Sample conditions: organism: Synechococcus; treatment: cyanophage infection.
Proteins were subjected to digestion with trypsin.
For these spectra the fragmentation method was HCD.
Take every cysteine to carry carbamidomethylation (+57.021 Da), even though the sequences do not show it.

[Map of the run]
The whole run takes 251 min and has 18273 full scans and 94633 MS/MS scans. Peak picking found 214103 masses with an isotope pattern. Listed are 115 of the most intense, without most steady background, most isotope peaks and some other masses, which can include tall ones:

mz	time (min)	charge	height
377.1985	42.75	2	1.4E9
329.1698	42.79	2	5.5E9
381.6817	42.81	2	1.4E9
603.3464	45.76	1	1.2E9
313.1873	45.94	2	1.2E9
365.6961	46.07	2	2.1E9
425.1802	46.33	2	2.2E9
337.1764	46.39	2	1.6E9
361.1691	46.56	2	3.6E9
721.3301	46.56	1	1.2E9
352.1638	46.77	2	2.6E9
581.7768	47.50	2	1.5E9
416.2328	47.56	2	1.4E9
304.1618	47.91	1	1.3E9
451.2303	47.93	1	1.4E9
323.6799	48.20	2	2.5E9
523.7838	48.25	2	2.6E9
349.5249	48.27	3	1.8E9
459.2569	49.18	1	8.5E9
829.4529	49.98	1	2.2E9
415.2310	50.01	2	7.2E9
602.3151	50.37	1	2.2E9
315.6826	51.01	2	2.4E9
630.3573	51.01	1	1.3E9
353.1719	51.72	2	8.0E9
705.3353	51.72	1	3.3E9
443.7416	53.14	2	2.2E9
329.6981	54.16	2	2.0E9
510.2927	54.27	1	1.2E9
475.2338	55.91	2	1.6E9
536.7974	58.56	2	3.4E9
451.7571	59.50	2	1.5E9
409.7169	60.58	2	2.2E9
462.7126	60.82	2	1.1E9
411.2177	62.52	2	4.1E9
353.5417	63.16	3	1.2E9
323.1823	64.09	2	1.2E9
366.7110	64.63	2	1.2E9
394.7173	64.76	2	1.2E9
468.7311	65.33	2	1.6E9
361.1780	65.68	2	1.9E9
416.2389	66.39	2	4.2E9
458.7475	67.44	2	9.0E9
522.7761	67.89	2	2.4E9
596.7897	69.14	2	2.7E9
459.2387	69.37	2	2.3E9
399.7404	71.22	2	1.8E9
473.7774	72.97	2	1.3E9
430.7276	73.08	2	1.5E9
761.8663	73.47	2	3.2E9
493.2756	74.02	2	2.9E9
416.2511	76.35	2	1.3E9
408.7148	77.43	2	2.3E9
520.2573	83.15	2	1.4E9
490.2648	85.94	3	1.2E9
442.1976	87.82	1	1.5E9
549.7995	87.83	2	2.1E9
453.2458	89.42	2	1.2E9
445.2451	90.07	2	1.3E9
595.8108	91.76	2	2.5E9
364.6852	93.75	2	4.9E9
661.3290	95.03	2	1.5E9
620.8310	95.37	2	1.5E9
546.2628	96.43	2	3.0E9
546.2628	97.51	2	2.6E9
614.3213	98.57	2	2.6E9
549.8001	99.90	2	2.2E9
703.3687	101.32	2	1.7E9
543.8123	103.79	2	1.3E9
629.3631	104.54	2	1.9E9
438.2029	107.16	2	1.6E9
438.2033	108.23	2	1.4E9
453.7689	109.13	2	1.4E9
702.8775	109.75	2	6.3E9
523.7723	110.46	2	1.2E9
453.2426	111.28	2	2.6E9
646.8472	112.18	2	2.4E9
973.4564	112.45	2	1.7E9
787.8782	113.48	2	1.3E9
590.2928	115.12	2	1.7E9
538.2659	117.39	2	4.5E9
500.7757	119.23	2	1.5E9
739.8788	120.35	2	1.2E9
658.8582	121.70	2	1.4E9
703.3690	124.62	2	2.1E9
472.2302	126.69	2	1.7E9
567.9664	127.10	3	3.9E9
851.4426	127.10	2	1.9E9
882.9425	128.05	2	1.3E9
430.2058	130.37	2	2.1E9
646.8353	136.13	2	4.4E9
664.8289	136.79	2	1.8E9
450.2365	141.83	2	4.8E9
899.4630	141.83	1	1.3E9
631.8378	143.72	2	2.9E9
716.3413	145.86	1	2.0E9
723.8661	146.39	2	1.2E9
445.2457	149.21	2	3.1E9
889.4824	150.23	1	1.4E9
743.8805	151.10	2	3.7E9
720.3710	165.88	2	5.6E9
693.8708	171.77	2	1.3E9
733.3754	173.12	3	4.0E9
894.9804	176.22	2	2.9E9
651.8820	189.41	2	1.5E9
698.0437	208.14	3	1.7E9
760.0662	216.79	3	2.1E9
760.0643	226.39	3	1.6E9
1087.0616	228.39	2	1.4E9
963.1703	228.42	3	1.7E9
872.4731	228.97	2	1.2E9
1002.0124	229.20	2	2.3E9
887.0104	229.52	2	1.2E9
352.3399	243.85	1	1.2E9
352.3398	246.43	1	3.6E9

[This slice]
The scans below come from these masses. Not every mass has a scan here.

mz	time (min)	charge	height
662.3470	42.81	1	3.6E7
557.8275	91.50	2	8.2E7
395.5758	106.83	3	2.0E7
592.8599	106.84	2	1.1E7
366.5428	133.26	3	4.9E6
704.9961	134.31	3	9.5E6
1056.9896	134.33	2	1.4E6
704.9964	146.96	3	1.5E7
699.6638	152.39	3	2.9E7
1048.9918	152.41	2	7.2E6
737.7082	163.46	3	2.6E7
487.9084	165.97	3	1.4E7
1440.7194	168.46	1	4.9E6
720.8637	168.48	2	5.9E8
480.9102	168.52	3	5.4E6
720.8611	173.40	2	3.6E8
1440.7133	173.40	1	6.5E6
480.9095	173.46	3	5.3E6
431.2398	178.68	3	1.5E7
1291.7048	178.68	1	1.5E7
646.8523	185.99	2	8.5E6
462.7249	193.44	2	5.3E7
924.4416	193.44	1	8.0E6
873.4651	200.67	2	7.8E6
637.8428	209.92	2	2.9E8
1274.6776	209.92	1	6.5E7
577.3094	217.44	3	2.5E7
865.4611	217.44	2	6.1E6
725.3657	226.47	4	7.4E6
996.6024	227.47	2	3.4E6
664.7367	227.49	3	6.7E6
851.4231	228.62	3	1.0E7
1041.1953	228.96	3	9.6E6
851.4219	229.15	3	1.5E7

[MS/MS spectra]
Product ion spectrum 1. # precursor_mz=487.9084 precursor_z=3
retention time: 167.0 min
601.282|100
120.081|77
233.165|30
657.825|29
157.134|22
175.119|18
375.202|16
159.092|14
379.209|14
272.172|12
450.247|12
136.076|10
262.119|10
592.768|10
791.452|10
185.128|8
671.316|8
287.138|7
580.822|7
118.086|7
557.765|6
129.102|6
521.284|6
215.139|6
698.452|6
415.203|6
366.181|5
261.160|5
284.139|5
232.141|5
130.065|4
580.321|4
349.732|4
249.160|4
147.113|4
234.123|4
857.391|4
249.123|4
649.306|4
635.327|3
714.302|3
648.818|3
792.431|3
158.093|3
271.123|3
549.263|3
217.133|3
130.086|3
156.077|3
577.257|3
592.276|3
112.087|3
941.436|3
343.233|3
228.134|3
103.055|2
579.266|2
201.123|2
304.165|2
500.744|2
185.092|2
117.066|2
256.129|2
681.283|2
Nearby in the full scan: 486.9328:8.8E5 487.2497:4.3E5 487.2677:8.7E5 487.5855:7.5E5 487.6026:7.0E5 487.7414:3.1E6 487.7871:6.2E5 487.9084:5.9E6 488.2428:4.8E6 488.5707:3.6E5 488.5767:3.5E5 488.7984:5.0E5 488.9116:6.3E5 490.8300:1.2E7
Peak labels: 112.09 (imm R-NH3) | 120.08 (imm F) | 158.09 (y1-NH3) | 175.12 (y1) | 201.12 (int. LS) | 228.13 (int. LN) | 232.14 (y2) | 233.17 (a2) | 261.16 (b2) | 379.21 (y3) | 450.25 (y4) | 500.74 (y9++) | 521.28 (y5) | 557.77 (y10++) | 592.28 (y11-H2O++) | 592.77 (y11-NH3++) | 601.28 (y11++) | 635.33 (y6) | 648.82 (y12-H2O++) | 649.31 (y12-NH3++) | 657.83 (y12++) | 714.30 (b6) | 941.44 (b8)
Interpretation: FLSNTELNAAFGR and a sodium ion in place of a proton (+21.982 Da), position not fixed by the fragments
Probability correct: 90%

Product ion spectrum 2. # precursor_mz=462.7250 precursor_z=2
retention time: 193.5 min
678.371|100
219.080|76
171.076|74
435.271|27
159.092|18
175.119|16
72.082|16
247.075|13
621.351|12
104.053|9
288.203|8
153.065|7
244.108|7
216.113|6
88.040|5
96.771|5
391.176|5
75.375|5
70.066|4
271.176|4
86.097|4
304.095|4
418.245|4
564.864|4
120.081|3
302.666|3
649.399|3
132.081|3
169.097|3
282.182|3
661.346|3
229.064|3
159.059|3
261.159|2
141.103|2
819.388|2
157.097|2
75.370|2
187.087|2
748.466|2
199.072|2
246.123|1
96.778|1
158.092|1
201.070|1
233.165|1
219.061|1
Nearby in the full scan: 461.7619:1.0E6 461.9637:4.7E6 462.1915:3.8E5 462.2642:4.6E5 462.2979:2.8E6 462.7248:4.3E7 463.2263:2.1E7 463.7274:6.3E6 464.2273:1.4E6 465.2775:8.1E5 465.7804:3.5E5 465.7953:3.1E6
Peak labels: 86.10 (imm L/I) | 88.04 (a1) | 104.05 (imm M) | 120.08 (imm F) | 158.09 (y1-NH3) | 159.09 (imm W) | 175.12 (y1) | 216.11 (int. GW-CO) | 219.08 (a2) | 229.06 (b2-H2O) | 233.17 (int. FL-CO) | 244.11 (int. GW) | 247.08 (b2) | 261.16 (int. FL) | 271.18 (y2-NH3) | 288.20 (y2) | 302.67 (y4-NH3++) | 304.10 (b3) | 391.18 (int. GWF) | 418.25 (y3-NH3) | 435.27 (y3) | 621.35 (y4) | 661.35 (y5-NH3) | 678.37 (y5)
Interpretation: DMGWFLR
Probability correct: 99%

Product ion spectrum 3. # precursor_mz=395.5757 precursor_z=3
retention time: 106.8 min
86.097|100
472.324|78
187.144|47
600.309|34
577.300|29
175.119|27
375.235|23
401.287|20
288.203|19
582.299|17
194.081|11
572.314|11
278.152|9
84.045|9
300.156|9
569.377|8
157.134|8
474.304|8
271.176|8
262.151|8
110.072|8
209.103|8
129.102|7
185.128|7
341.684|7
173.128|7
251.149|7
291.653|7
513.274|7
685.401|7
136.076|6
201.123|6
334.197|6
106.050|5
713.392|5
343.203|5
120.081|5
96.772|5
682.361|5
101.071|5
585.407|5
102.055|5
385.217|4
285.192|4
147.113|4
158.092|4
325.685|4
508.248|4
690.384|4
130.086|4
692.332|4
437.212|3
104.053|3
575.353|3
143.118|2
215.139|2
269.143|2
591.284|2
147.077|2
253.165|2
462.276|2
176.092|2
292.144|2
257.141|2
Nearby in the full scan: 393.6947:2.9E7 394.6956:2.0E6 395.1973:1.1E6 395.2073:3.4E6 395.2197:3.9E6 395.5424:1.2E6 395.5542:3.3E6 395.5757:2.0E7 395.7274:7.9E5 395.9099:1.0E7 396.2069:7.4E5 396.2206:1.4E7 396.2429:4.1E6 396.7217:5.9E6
Peak labels: 84.05 (imm Q-NH3) | 86.10 (imm L/I) | 101.07 (imm Q) | 157.13 (int. IA-CO) | 158.09 (y1-NH3) | 173.13 (int. SI-CO) | 175.12 (y1) | 185.13 (int. IA) | 201.12 (int. SI) | 253.17 (b2-NH3) | 257.14 (b4++) | 271.18 (y2-NH3) | 288.20 (y2) | 291.65 (b5-H2O++) | 292.14 (b5-NH3++) | 385.22 (b3) | 401.29 (y3) | 472.32 (y4) | 513.27 (b4) | 572.31 (a5) | 582.30 (b5-H2O) | 585.41 (y5) | 600.31 (b5) | 685.40 (a6) | 713.39 (b6)
Interpretation: LRDQSIAIIR
Probability correct: 99%

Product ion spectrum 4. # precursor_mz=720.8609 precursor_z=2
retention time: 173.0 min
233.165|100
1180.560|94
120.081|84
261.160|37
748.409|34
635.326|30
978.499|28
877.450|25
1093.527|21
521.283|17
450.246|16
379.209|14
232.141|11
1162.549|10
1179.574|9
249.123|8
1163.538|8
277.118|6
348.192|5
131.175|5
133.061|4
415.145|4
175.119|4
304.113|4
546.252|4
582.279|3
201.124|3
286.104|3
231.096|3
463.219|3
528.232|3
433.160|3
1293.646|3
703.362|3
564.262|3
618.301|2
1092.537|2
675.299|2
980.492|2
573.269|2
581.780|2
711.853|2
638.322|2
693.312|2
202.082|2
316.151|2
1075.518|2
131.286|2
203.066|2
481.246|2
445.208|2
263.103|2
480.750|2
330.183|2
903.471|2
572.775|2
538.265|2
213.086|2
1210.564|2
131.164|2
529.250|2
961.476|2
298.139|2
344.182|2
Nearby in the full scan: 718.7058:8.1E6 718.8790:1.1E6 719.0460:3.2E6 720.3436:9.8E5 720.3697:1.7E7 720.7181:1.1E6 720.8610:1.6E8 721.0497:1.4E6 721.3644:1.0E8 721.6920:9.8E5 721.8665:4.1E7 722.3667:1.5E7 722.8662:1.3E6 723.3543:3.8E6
Against scan 1, this peptide measures about 21.00 Da lighter. Recurring here: scan 1's b2, y1, y2, y3, y4, y5 and y6. Moved by the same mass: that scan's b6 to 693.31.
Peak labels: 120.08 (imm F) | 175.12 (y1) | 201.12 (int. LS) | 203.07 (int. SN(deam)) | 213.09 (int. TE-H2O) | 231.10 (int. TE) | 232.14 (y2) | 233.17 (a2) | 261.16 (b2) | 286.10 (int. SN(deam)T-H2O) | 298.14 (int. LSN(deam)-H2O) | 304.11 (int. SN(deam)T) | 316.15 (int. LSN(deam)) | 330.18 (b3-H2O) | 344.18 (int. TEL) | 348.19 (b3) | 379.21 (y3) | 433.16 (int. SN(deam)TE) | 445.21 (b4-H2O) | 450.25 (y4) | 463.22 (b4) | 480.75 (y9-H2O++) | 481.25 (y9-NH3++) | 521.28 (y5) | 538.27 (y10-H2O++) | 546.25 (b5-H2O) | 564.26 (b5) | 581.78 (y11-H2O++) | 618.30 (y6-NH3) | 635.33 (y6) | 638.32 (y12-H2O++) | 675.30 (b6-H2O) | 693.31 (b6) | 711.85 (p-H2O++) | 748.41 (y7) | 877.45 (y8) | 961.48 (y9-NH3) | 978.50 (y9) | 1075.52 (y10-H2O) | 1093.53 (y10) | 1162.55 (y11-H2O) | 1163.54 (y11-NH3) | 1180.56 (y11) | 1293.65 (y12)
Interpretation: FLSN(deam)TELNAAFGR
Probability correct: 99%

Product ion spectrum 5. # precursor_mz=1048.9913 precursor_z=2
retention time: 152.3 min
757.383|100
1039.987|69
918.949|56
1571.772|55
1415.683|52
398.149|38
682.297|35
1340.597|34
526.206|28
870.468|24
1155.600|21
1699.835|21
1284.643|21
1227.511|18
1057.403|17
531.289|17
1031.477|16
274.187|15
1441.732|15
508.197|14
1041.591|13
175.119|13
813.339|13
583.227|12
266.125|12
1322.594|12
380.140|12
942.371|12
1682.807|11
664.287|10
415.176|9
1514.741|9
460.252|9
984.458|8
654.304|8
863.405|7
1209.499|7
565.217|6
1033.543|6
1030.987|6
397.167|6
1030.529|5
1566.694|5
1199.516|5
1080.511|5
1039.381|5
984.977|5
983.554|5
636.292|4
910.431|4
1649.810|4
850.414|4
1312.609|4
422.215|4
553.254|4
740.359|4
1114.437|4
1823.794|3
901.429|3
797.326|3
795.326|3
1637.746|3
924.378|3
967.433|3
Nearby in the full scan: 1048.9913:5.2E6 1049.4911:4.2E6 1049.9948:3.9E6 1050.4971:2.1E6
Peak labels: 175.12 (y1) | 266.13 (int. HQ) | 274.19 (y2) | 380.14 (b3-H2O) | 397.17 (int. MHQ) | 398.15 (b3) | 422.22 (int. HQGV) | 460.25 (y4) | 508.20 (b4-H2O) | 526.21 (b4) | 531.29 (y5) | 565.22 (b5-H2O) | 583.23 (b5) | 654.30 (a6) | 664.29 (b6-H2O) | 682.30 (b6) | 740.36 (y7-NH3) | 757.38 (y7) | 795.33 (b7-H2O) | 813.34 (b7) | 850.41 (y16++) | 870.47 (y8) | 910.43 (y17-NH3++) | 918.95 (y17++) | 924.38 (b8-H2O) | 942.37 (b8) | 983.55 (y9) | 1039.99 (p-H2O++) | 1057.40 (b9) | 1114.44 (b10) | 1155.60 (y11) | 1199.52 (a11) | 1209.50 (b11-H2O) | 1227.51 (b11) | 1284.64 (y12) | 1312.61 (a12) | 1322.59 (b12-H2O) | 1340.60 (b12) | 1415.68 (y13) | 1514.74 (y14) | 1566.69 (b14) | 1571.77 (y15) | 1682.81 (y16-NH3) | 1699.84 (y16) | 1823.79 (b17)
Interpretation: EMHQGVMEDGLLPEAGEVR
Probability correct: 99%

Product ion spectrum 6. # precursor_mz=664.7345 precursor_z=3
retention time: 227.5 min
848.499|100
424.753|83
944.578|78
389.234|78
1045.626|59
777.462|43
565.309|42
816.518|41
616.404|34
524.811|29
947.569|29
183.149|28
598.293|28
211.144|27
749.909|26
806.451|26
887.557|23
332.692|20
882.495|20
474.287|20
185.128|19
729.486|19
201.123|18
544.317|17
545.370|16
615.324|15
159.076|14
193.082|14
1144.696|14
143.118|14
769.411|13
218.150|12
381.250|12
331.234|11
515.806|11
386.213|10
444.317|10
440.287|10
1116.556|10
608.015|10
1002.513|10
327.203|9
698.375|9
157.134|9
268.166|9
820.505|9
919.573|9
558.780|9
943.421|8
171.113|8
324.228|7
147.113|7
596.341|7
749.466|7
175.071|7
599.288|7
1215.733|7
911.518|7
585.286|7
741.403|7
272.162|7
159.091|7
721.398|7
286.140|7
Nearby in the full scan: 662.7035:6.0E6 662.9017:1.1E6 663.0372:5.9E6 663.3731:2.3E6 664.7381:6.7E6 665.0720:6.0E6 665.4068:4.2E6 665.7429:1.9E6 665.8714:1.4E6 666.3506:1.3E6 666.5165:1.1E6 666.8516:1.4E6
Peak labels: 143.12 (int. AV-CO) | 147.11 (y1) | 157.13 (int. LA-CO) | 159.08 (int. TG) | 171.11 (int. AV) | 185.13 (int. LA) | 201.12 (y2-NH3) | 218.15 (y2) | 272.16 (int. AVT) | 331.23 (y3) | 332.69 (b6++) | 389.23 (b7++) | 424.75 (b8++) | 444.32 (y4) | 474.29 (b9++) | 515.81 (b10-H2O++) | 524.81 (b10++) | 544.32 (b11-H2O++) | 545.37 (y5) | 565.31 (b5) | 616.40 (y6) | 729.49 (y7) | 749.47 (a7) | 777.46 (b7) | 816.52 (y8) | 820.51 (a8) | 848.50 (b8) | 887.56 (y9) | 919.57 (a9) | 944.58 (y10) | 947.57 (b9) | 1045.63 (y11) | 1144.70 (y12) | 1215.73 (y13)
Interpretation: RVPPDVLAVTGASLATLLAK
Probability correct: 99%

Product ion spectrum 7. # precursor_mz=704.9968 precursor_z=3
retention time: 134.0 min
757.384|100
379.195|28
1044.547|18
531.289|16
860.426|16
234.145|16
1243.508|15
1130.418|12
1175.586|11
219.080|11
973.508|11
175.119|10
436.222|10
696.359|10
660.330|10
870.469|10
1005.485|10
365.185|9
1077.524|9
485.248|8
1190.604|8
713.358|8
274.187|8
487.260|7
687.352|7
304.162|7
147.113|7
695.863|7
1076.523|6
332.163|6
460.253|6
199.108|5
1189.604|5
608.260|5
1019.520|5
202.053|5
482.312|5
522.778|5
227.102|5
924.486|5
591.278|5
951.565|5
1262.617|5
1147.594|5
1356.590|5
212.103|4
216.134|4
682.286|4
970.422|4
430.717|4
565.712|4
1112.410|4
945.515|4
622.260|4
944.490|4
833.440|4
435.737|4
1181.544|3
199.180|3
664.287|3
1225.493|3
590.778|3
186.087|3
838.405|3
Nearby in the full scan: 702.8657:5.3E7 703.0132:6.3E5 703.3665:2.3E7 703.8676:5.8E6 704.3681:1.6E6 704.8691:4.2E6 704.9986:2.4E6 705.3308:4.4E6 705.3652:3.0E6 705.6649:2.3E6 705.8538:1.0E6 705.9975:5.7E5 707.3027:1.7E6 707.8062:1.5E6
Compared with scan 5, the neutral mass is about 16.00 Da heavier. Recurring here: scan 5's y1, y2, y4, y5, y7 and y8. Shifted by that mass: scan 5's b10 to 1130.42, b11 to 1243.51, b12 to 1356.59.
Peak labels: 175.12 (y1) | 186.09 (int. QG) | 199.11 (int. PE-CO) | 227.10 (int. PE) | 274.19 (y2) | 379.20 (y7++) | 435.74 (y8++) | 460.25 (y4) | 531.29 (y5) | 565.71 (b10++) | 622.26 (b11++) | 660.33 (y6) | 664.29 (b6-H2O) | 757.38 (y7) | 870.47 (y8) | 1112.41 (b10-H2O) | 1130.42 (b10) | 1225.49 (b11-H2O) | 1243.51 (b11) | 1356.59 (b12)
Interpretation: EMHQGVM(ox)EDGLLPEAGEVR
Probability correct: 99%

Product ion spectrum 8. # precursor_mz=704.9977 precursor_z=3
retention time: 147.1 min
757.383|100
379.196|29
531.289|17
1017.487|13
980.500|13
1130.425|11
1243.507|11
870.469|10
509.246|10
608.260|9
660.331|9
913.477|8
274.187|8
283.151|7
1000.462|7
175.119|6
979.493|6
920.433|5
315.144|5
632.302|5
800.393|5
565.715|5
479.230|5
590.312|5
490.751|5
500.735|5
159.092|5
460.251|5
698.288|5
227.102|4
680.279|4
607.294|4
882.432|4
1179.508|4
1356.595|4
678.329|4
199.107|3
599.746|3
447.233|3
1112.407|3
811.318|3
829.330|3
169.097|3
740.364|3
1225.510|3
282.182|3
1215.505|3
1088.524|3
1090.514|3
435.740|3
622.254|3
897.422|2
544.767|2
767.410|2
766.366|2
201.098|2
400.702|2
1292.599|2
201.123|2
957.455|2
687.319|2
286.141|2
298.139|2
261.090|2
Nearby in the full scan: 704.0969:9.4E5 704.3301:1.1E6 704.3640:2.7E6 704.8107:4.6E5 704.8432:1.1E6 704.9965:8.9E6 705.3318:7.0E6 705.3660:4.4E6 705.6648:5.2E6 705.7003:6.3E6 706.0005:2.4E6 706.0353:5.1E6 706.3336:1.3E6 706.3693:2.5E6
The same precursor as scan 7, but 13 min later. A modification may sit on another residue here, which would move the fragments between the two sites. Recurring here: scan 7's y2, y4, y5, y6, y7, y7++, y8 and y8++.
Peak labels: 175.12 (y1) | 199.11 (int. PE-CO) | 227.10 (int. PE) | 261.09 (int. ME) | 274.19 (y2) | 286.14 (int. DGL) | 298.14 (int. PEA) | 379.20 (y7++) | 435.74 (y8++) | 460.25 (y4) | 531.29 (y5) | 565.72 (b10++) | 622.25 (b11++) | 660.33 (y6) | 680.28 (b6-H2O) | 698.29 (b6) | 740.36 (y7-NH3) | 757.38 (y7) | 811.32 (b7-H2O) | 829.33 (b7) | 870.47 (y8) | 1112.41 (b10-H2O) | 1130.43 (b10) | 1179.51 (b11-CH4SO) | 1243.51 (b11) | 1292.60 (b12-CH4SO) | 1356.60 (b12)
Interpretation: EM(ox)HQGVMEDGLLPEAGEVR
Probability correct: 95%

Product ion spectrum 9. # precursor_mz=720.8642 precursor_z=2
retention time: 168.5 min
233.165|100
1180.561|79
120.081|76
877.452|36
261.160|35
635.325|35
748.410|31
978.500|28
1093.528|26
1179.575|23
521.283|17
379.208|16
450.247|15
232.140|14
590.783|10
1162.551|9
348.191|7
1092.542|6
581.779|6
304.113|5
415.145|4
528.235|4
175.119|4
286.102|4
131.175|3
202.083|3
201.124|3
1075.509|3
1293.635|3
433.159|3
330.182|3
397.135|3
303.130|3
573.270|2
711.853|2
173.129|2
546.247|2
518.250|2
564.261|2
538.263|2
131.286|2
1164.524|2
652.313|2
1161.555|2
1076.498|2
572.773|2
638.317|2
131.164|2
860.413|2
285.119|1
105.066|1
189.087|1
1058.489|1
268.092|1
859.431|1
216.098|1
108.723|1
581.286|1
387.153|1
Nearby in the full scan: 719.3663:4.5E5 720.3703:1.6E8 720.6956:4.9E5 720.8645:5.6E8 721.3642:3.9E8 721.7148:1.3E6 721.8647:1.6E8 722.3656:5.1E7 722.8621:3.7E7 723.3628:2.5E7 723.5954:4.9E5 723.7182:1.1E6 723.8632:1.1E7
The same precursor as scan 4, but 5 min earlier. The peaks in common include scan 4's y5, y6, y7, y8, y9, y10, y11 and y12.
Peak labels: 120.08 (imm F) | 173.13 (int. LS-CO) | 175.12 (y1) | 201.12 (int. LS) | 232.14 (y2) | 233.17 (a2) | 261.16 (b2) | 286.10 (int. SN(deam)T-H2O) | 304.11 (int. SN(deam)T) | 330.18 (b3-H2O) | 348.19 (b3) | 379.21 (y3) | 433.16 (int. SN(deam)TE) | 450.25 (y4) | 521.28 (y5) | 538.26 (y10-H2O++) | 564.26 (b5) | 581.78 (y11-H2O++) | 590.78 (y11++) | 635.33 (y6) | 638.32 (y12-H2O++) | 711.85 (p-H2O++) | 748.41 (y7) | 877.45 (y8) | 978.50 (y9) | 1075.51 (y10-H2O) | 1076.50 (y10-NH3) | 1093.53 (y10) | 1162.55 (y11-H2O) | 1180.56 (y11) | 1293.64 (y12)
Interpretation: FLSN(deam)TELNAAFGR
Probability correct: 99%

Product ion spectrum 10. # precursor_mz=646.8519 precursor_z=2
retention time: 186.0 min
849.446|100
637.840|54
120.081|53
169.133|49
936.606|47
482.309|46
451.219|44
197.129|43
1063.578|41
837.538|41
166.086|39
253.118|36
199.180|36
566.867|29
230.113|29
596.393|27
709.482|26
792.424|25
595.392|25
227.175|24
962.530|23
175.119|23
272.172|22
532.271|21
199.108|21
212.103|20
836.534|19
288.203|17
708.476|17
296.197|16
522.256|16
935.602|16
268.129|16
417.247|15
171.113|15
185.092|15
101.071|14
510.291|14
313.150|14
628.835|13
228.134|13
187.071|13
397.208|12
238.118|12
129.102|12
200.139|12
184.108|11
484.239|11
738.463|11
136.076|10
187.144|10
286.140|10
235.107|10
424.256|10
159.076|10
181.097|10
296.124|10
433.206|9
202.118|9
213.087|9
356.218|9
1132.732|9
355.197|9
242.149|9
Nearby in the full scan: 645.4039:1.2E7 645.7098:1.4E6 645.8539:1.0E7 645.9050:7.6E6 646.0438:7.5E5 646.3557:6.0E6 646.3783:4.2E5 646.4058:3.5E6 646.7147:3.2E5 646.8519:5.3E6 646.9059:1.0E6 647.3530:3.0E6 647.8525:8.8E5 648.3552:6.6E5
Peak labels: 101.07 (a1) | 120.08 (imm F) | 175.12 (y1) | 202.12 (a2) | 212.10 (b2-H2O) | 213.09 (b2-NH3) | 230.11 (b2) | 288.20 (y2) | 313.15 (b3-H2O) | 417.25 (y3) | 433.21 (int. GFID) | 484.24 (b5-NH3) | 532.27 (y4) | 637.84 (p-H2O++) | 792.42 (y6) | 849.45 (y7) | 962.53 (y8) | 1063.58 (y9)
Interpretation: QTTLGFIDQ(deam)LR
Probability correct: 90%

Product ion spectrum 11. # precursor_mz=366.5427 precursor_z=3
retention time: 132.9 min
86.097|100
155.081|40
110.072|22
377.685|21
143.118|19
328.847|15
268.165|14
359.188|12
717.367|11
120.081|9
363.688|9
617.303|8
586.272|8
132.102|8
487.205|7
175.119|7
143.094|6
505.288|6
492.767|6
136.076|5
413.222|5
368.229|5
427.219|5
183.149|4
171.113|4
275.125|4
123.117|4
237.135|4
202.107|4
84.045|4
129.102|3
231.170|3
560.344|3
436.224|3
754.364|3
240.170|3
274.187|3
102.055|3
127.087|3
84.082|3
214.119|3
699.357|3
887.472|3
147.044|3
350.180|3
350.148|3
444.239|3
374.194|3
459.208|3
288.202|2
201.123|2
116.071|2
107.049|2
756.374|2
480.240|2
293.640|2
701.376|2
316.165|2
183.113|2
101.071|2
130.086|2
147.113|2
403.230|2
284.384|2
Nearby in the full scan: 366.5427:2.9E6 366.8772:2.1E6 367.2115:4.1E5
Peak labels: 86.10 (imm L/I) | 110.07 (imm H) | 127.09 (int. PG-CO) | 132.10 (y1) | 143.12 (int. GL-CO) | 155.08 (int. PG) | 171.11 (int. GL) | 183.15 (a2) | 231.17 (y2) | 237.14 (int. HV) | 240.17 (a3) | 268.17 (b3) | 275.13 (int. HH) | 328.85 (y9+++) | 350.15 (int. PDH) | 350.18 (y6-H2O++) | 359.19 (y6++) | 368.23 (y3) | 374.19 (int. HHV) | 444.24 (y8++) | 487.21 (int. PDHH) | 492.77 (y9++) | 505.29 (y4) | 586.27 (int. PDHHV) | 617.30 (int. PGLPDH) | 699.36 (y6-H2O) | 717.37 (y6) | 887.47 (y8)
Interpretation: LPGLPDHHVL
Probability correct: 99%

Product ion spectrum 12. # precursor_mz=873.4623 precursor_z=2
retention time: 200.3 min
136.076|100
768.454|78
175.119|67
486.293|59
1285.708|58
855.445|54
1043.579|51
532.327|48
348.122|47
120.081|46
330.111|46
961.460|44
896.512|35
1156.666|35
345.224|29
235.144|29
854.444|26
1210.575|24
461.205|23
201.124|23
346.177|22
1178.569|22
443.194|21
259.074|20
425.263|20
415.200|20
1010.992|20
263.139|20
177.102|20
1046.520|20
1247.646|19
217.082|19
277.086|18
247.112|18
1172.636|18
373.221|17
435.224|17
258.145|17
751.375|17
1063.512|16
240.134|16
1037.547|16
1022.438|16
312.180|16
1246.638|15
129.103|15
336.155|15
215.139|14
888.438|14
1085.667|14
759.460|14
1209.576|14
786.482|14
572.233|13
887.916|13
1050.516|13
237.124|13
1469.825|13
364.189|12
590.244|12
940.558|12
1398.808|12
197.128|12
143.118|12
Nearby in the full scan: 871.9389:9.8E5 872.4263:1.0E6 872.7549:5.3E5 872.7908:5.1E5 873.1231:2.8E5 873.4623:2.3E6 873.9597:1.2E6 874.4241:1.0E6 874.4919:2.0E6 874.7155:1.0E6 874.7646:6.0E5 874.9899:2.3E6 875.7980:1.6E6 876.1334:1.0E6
Peak labels: 120.08 (imm F) | 175.12 (y1) | 259.07 (b2-H2O) | 277.09 (b2) | 312.18 (y2) | 330.11 (b3-H2O) | 348.12 (b3) | 425.26 (y3) | 443.19 (b4-H2O) | 461.21 (b4) | 572.23 (b5-H2O) | 590.24 (b5) | 768.45 (y6) | 896.51 (y7) | 1043.58 (y8) | 1156.67 (y9) | 1285.71 (y10) | 1398.81 (y11) | 1469.83 (y12)
Interpretation: EM(ox)AIELFQPFVIHR
Probability correct: 99%

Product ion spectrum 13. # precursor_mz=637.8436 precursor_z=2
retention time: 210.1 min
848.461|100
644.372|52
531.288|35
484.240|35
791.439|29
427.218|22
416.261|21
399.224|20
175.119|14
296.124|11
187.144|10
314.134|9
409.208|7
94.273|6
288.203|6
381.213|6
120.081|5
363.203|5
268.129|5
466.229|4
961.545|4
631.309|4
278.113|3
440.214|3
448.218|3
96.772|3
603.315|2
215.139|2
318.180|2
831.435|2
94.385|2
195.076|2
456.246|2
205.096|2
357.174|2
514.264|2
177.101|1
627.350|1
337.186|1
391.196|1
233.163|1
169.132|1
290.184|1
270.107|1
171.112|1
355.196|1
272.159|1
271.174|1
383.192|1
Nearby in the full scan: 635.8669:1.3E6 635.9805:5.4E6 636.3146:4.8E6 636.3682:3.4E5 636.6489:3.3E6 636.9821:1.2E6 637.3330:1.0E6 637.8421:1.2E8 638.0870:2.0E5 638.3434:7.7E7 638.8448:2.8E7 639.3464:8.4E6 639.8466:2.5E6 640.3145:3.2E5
Peak labels: 120.08 (imm F) | 171.11 (int. LG) | 175.12 (y1) | 177.10 (int. GF-CO) | 187.14 (int. TL-CO) | 195.08 (b2-H2O) | 205.10 (int. GF) | 215.14 (int. TL) | 271.17 (y2-NH3) | 272.16 (int. TLG) | 288.20 (y2) | 296.12 (b3-H2O) | 314.13 (b3) | 318.18 (int. LGF) | 357.17 (int. IDQ) | 399.22 (a4) | 409.21 (b4-H2O) | 416.26 (y3) | 427.22 (b4) | 456.25 (a5) | 466.23 (b5-H2O) | 484.24 (b5) | 514.26 (y4-NH3) | 531.29 (y4) | 603.32 (a6) | 627.35 (y5-NH3) | 631.31 (b6) | 644.37 (y5) | 791.44 (y6) | 831.44 (y7-NH3) | 848.46 (y7) | 961.55 (y8)
Interpretation: (pyro)-QTTLGFIDQLR
Probability correct: 99%

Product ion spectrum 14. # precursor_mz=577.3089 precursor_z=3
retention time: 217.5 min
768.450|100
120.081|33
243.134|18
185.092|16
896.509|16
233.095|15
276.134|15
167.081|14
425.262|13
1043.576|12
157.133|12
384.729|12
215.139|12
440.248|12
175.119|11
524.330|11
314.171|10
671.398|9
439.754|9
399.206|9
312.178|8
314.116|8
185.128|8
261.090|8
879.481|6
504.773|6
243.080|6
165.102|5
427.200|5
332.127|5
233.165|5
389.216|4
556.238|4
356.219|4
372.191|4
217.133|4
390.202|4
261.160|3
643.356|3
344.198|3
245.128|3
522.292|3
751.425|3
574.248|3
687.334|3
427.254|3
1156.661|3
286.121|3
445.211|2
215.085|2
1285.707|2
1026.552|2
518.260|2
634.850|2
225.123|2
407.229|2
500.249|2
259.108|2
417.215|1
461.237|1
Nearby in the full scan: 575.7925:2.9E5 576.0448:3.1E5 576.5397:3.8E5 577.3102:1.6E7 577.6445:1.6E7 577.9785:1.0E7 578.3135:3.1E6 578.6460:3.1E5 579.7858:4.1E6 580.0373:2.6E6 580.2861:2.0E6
Relative to scan 12, the neutral mass is about 16.01 Da lighter. Shared peaks include that scan's y1, y2, y3, y6, y7, y8, y9 and y10. Shifted by that mass: scan 12's b4 to 445.21, b5 to 574.25.
Peak labels: 120.08 (imm F) | 157.13 (int. AI-CO) | 175.12 (y1) | 185.13 (int. AI) | 215.14 (int. IE-CO) | 217.13 (int. PF-CO) | 225.12 (int. IE-H2O) | 233.10 (a2) | 233.17 (int. LF-CO) | 243.08 (b2-H2O) | 243.13 (int. IE) | 245.13 (int. PF) | 261.09 (b2) | 261.16 (int. LF) | 276.13 (int. FQ) | 312.18 (y2) | 314.12 (b3-H2O) | 314.17 (int. AIE) | 332.13 (b3) | 344.20 (int. PFV) | 356.22 (int. IEL) | 372.19 (int. ELF-H2O) | 384.73 (y6++) | 389.22 (int. LFQ) | 390.20 (int. ELF) | 417.22 (a4) | 425.26 (y3) | 427.20 (b4-H2O) | 427.25 (int. AIEL) | 440.25 (y7-NH3++) | 445.21 (b4) | 518.26 (int. ELFQ) | 522.29 (y8++) | 524.33 (y4) | 556.24 (b5-H2O) | 574.25 (b5) | 643.36 (y10++) | 671.40 (y5) | 687.33 (b6) | 751.43 (y6-NH3) | 768.45 (y6) | 879.48 (y7-NH3) | 896.51 (y7) | 1026.55 (y8-NH3) | 1043.58 (y8) | 1156.66 (y9) | 1285.71 (y10)
Interpretation: EMAIELFQPFVIHR
Probability correct: 99%

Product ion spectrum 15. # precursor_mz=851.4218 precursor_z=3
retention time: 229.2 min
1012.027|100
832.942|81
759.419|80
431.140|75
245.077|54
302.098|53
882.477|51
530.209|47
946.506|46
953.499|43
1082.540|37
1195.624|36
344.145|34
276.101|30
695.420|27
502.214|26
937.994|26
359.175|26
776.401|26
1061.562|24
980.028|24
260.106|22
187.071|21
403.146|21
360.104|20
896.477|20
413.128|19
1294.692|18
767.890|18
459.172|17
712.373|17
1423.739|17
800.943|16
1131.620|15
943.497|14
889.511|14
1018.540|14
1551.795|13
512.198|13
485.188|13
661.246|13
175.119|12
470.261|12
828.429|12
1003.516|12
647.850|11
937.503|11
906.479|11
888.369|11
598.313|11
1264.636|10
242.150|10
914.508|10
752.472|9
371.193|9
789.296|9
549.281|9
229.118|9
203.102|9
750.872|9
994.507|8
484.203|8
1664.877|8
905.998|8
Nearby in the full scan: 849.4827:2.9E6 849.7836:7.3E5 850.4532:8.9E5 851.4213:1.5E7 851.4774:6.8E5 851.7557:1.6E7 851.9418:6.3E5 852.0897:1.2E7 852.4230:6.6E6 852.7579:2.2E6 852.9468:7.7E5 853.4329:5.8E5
Peak labels: none made
Interpretation: no reliable match

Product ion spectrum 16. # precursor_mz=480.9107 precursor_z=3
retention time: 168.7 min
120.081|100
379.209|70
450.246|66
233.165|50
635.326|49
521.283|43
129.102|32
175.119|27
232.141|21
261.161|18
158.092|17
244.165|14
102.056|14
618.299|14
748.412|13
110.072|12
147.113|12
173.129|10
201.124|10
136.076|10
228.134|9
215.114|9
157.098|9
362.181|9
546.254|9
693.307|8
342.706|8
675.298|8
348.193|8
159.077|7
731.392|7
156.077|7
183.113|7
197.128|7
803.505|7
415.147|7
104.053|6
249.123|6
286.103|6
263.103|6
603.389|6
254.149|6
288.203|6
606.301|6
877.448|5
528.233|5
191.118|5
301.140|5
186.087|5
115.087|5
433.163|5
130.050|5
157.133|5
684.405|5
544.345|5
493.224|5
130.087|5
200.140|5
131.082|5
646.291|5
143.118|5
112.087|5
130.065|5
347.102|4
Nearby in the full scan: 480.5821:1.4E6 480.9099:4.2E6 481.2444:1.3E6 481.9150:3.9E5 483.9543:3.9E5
Same neutral mass as scan 4, at another charge, but 4 min earlier. Recurring here: that scan's y1, y2, y3, y4, y5, y6, y7 and y8.
Peak labels: 102.06 (imm E) | 112.09 (imm R-NH3) | 120.08 (imm F) | 158.09 (y1-NH3) | 173.13 (int. LS-CO) | 175.12 (y1) | 183.11 (int. LS-H2O) | 186.09 (int. NA) | 200.14 (int. LN-CO) | 201.12 (int. LS) | 215.11 (y2-NH3) | 228.13 (int. LN) | 232.14 (y2) | 233.17 (a2) | 261.16 (b2) | 348.19 (b3) | 362.18 (y3-NH3) | 379.21 (y3) | 450.25 (y4) | 521.28 (y5) | 546.25 (b5-H2O) | 618.30 (y6-NH3) | 635.33 (y6) | 675.30 (b6-H2O) | 693.31 (b6) | 748.41 (y7) | 877.45 (y8)
Interpretation: FLSN(deam)TELNAAFGR
Probability correct: 95%

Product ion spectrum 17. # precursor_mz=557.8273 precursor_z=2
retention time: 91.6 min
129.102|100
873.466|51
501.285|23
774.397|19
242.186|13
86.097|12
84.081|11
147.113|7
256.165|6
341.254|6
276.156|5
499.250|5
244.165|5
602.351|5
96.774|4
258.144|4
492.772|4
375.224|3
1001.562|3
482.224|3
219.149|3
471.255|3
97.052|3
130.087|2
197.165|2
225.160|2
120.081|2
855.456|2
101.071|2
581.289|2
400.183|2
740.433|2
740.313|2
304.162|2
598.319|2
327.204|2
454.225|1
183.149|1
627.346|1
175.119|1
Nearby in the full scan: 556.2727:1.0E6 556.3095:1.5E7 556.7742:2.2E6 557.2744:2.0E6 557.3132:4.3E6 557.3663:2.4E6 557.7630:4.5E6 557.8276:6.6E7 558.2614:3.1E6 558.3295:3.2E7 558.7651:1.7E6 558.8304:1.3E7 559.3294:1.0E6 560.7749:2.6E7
Peak labels: 84.08 (imm K-NH3) | 86.10 (imm L/I) | 129.10 (y1-H2O) | 130.09 (y1-NH3) | 147.11 (y1) | 225.16 (b2-NH3) | 242.19 (b2) | 258.14 (y2-H2O) | 276.16 (y2) | 327.20 (int. NLV) | 341.25 (b3) | 375.22 (y3) | 400.18 (int. GDNL) | 492.77 (y9-NH3++) | 501.29 (y9++) | 602.35 (y5) | 627.35 (b6) | 740.43 (b7) | 774.40 (y7) | 855.46 (y8-H2O) | 873.47 (y8) | 1001.56 (y9)
Interpretation: IKVGDNLVEK
Probability correct: 99%

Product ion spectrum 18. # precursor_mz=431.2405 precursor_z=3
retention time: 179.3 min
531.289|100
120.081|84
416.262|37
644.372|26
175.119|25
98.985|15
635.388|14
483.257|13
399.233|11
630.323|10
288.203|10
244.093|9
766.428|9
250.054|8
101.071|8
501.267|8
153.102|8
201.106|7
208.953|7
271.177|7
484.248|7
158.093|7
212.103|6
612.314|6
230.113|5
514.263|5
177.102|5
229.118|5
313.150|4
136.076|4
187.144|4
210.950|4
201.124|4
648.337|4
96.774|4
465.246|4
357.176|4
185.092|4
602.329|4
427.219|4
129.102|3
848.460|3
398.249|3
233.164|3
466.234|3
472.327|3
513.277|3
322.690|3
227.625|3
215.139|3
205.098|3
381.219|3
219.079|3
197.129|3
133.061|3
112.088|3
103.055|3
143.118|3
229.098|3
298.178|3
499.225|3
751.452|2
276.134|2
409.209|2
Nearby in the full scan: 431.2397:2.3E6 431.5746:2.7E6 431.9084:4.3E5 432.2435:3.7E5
Compared with scan 10, this peptide measures about 0.99 Da lighter. Recurring here: scan 10's b2, y1 and y2. Shifted by that mass: that scan's y3 to 416.26, y4 to 531.29, y7 to 848.46.
Peak labels: 101.07 (a1) | 112.09 (imm R-NH3) | 120.08 (imm F) | 158.09 (y1-NH3) | 175.12 (y1) | 177.10 (int. GF-CO) | 187.14 (int. TL-CO) | 197.13 (int. TL-H2O) | 201.12 (int. ID-CO) | 205.10 (int. GF) | 212.10 (b2-H2O) | 215.14 (int. TL) | 229.12 (int. ID) | 230.11 (b2) | 244.09 (int. DQ) | 271.18 (y2-NH3) | 288.20 (y2) | 313.15 (b3-H2O) | 322.69 (y5++) | 357.18 (int. IDQ) | 398.25 (y3-H2O) | 399.23 (y3-NH3) | 416.26 (y3) | 427.22 (b4-NH3) | 483.26 (b5-H2O) | 501.27 (b5) | 513.28 (y4-H2O) | 514.26 (y4-NH3) | 531.29 (y4) | 630.32 (b6-H2O) | 644.37 (y5) | 648.34 (b6) | 848.46 (y7)
Interpretation: QTTLGFIDQLR
Probability correct: 99%

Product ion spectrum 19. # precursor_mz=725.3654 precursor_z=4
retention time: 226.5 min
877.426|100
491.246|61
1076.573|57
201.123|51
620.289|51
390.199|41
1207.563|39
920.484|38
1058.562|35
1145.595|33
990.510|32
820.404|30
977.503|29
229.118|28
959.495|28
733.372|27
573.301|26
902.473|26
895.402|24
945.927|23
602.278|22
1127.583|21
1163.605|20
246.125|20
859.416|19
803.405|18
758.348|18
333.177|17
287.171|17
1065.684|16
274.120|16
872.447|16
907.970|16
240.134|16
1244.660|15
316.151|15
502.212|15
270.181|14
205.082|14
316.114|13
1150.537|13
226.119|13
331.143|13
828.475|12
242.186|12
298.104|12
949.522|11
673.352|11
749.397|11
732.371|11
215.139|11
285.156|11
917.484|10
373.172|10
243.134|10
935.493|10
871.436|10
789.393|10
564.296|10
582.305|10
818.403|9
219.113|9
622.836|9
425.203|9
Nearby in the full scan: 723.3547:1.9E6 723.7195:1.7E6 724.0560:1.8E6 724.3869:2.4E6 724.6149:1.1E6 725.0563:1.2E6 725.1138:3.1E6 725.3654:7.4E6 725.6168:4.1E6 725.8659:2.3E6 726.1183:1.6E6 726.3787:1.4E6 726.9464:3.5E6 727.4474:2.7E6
Peak labels: none made
Interpretation: unassigned

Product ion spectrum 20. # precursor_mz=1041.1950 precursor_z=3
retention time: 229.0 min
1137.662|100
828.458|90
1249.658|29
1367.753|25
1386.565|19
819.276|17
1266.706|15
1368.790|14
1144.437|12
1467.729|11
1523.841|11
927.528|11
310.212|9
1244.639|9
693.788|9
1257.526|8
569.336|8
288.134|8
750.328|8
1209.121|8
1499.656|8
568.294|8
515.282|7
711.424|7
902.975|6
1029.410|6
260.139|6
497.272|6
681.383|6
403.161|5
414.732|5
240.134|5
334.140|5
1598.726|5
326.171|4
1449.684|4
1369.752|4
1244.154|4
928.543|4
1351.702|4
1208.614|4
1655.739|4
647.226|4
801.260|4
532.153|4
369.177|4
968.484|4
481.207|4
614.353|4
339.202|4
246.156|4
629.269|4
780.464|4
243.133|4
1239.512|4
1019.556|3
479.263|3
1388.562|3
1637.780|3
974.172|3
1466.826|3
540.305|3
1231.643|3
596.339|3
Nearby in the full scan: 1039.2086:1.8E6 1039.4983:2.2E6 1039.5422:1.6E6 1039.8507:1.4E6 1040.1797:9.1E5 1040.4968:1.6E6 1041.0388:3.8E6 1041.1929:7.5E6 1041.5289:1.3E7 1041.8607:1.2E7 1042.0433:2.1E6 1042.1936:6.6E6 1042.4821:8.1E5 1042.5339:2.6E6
Peak labels: 243.13 (int. IE) | 246.16 (y2) | 260.14 (a2) | 288.13 (b2) | 310.21 (int. PLV) | 326.17 (int. DPL) | 403.16 (b3) | 414.73 (y8++) | 568.29 (int. PLDIE) | 569.34 (y11++) | 647.23 (b5) | 681.38 (int. PLDIEI) | 801.26 (b7-H2O) | 819.28 (b7) | 828.46 (y8) | 927.53 (y9) | 1029.41 (b9) | 1137.66 (y11) | 1144.44 (b10) | 1239.51 (b11-H2O) | 1257.53 (b11) | 1266.71 (y12) | 1351.70 (y26-NH3++) | 1367.75 (y13) | 1386.57 (b12) | 1466.83 (y14) | 1499.66 (b13) | 1523.84 (y15) | 1598.73 (b14) | 1655.74 (b15)
Interpretation: TWDEDGDPLDIEIVGVTEPLVPGSLVEAR
Probability correct: 99%

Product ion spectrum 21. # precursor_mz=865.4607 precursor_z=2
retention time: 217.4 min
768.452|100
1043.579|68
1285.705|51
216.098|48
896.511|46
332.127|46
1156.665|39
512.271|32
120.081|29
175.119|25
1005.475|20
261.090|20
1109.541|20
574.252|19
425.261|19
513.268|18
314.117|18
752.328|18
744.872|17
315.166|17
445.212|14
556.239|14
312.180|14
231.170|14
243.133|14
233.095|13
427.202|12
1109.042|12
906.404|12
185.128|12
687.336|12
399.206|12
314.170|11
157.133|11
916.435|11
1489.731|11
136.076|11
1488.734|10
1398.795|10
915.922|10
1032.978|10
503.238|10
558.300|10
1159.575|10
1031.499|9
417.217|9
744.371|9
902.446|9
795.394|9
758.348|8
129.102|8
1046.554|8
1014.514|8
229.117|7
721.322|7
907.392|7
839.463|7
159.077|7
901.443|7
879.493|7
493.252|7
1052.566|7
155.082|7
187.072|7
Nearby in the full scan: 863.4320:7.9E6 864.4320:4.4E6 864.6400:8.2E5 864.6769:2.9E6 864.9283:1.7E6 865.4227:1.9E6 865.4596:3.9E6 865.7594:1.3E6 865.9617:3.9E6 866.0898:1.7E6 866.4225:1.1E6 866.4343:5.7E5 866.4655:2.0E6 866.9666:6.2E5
The same neutral mass as scan 14, in a different charge state and at about the same time. Recurring here: that scan's y1, y2, y3, y6, y7, y8, y9 and y10.
Peak labels: 120.08 (imm F) | 157.13 (int. AI-CO) | 175.12 (y1) | 185.13 (int. AI) | 233.10 (a2) | 243.13 (int. IE) | 261.09 (b2) | 312.18 (y2) | 314.12 (b3-H2O) | 314.17 (int. AIE) | 332.13 (b3) | 417.22 (a4) | 425.26 (y3) | 427.20 (b4-H2O) | 445.21 (b4) | 556.24 (b5-H2O) | 574.25 (b5) | 687.34 (b6) | 768.45 (y6) | 896.51 (y7) | 1043.58 (y8) | 1156.67 (y9) | 1285.71 (y10) | 1398.80 (y11)
Interpretation: EMAIELFQPFVIHR
Probability correct: 99%

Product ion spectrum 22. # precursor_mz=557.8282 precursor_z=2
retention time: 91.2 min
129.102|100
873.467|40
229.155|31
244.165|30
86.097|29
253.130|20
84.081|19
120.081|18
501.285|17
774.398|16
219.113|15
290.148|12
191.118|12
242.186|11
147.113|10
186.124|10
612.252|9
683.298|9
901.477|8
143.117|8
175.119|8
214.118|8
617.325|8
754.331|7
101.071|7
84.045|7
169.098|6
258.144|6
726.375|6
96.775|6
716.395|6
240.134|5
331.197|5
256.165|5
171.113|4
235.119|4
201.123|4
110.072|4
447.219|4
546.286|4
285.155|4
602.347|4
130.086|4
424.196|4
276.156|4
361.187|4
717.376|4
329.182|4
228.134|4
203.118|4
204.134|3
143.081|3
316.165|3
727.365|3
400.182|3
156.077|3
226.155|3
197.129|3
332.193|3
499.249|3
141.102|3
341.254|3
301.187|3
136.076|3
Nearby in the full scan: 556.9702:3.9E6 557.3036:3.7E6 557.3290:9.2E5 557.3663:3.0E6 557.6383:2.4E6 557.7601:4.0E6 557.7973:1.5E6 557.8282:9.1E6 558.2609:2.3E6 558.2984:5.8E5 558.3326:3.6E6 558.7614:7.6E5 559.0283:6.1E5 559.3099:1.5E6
The same precursor as scan 17 and at about the same time. Shared peaks include scan 17's b2, b3, y1, y2, y5, y7, y8 and y9++.
Peak labels: 84.05 (imm E-H2O) | 84.08 (imm K-NH3) | 86.10 (imm L/I) | 129.10 (y1-H2O) | 130.09 (y1-NH3) | 147.11 (y1) | 242.19 (b2) | 258.14 (y2-H2O) | 276.16 (y2) | 341.25 (b3) | 400.18 (int. GDNL) | 501.29 (y9++) | 602.35 (y5) | 717.38 (y6) | 774.40 (y7) | 873.47 (y8)
Interpretation: IKVGDNLVEK
Probability correct: 99%

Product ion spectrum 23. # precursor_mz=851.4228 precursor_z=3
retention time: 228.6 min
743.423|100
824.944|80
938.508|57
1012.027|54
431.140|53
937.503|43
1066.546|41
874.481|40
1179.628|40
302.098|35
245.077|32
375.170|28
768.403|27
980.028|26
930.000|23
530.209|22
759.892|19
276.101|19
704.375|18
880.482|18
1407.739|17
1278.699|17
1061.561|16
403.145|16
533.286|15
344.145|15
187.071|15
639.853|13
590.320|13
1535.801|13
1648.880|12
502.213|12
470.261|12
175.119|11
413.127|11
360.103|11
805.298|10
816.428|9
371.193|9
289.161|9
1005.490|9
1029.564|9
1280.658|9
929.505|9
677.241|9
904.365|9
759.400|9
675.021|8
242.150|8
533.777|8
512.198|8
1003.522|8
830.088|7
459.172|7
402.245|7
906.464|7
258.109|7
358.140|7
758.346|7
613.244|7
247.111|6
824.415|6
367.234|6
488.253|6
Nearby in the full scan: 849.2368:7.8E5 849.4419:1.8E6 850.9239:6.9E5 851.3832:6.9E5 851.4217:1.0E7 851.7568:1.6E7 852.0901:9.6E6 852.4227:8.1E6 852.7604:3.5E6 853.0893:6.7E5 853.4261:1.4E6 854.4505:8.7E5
Peak labels: none made
Interpretation: unassigned

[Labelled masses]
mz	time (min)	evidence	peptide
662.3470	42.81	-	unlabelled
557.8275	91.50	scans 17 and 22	IKVGDNLVEK
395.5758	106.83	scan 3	LRDQSIAIIR
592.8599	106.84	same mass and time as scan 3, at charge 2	LRDQSIAIIR
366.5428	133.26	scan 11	LPGLPDHHVL
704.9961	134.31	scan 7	EMHQGVM(ox)EDGLLPEAGEVR
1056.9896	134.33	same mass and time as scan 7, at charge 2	EMHQGVM(ox)EDGLLPEAGEVR
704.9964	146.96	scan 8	EM(ox)HQGVMEDGLLPEAGEVR
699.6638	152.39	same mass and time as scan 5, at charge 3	EMHQGVMEDGLLPEAGEVR
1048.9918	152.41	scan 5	EMHQGVMEDGLLPEAGEVR
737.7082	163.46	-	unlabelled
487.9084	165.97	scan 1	FLSNTELNAAFGR, carrying a sodium ion in place of a proton (+21.982 Da) at an undetermined site
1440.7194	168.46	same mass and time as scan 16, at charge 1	FLSN(deam)TELNAAFGR
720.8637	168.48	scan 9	FLSN(deam)TELNAAFGR
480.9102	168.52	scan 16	FLSN(deam)TELNAAFGR
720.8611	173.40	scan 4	FLSN(deam)TELNAAFGR
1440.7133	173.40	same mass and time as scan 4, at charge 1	FLSN(deam)TELNAAFGR
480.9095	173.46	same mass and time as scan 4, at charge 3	FLSN(deam)TELNAAFGR
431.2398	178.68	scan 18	QTTLGFIDQLR
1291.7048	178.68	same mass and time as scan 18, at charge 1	QTTLGFIDQLR
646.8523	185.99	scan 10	QTTLGFIDQ(deam)LR
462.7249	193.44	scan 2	DMGWFLR
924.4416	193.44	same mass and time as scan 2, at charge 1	DMGWFLR
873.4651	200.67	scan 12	EM(ox)AIELFQPFVIHR
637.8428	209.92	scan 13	(pyro)-QTTLGFIDQLR
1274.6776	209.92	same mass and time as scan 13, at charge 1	(pyro)-QTTLGFIDQLR
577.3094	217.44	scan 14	EMAIELFQPFVIHR
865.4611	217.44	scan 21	EMAIELFQPFVIHR
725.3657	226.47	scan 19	unlabelled
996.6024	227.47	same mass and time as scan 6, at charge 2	RVPPDVLAVTGASLATLLAK
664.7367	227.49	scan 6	RVPPDVLAVTGASLATLLAK
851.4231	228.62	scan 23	unlabelled
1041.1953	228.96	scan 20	TWDEDGDPLDIEIVGVTEPLVPGSLVEAR
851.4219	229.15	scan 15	unlabelled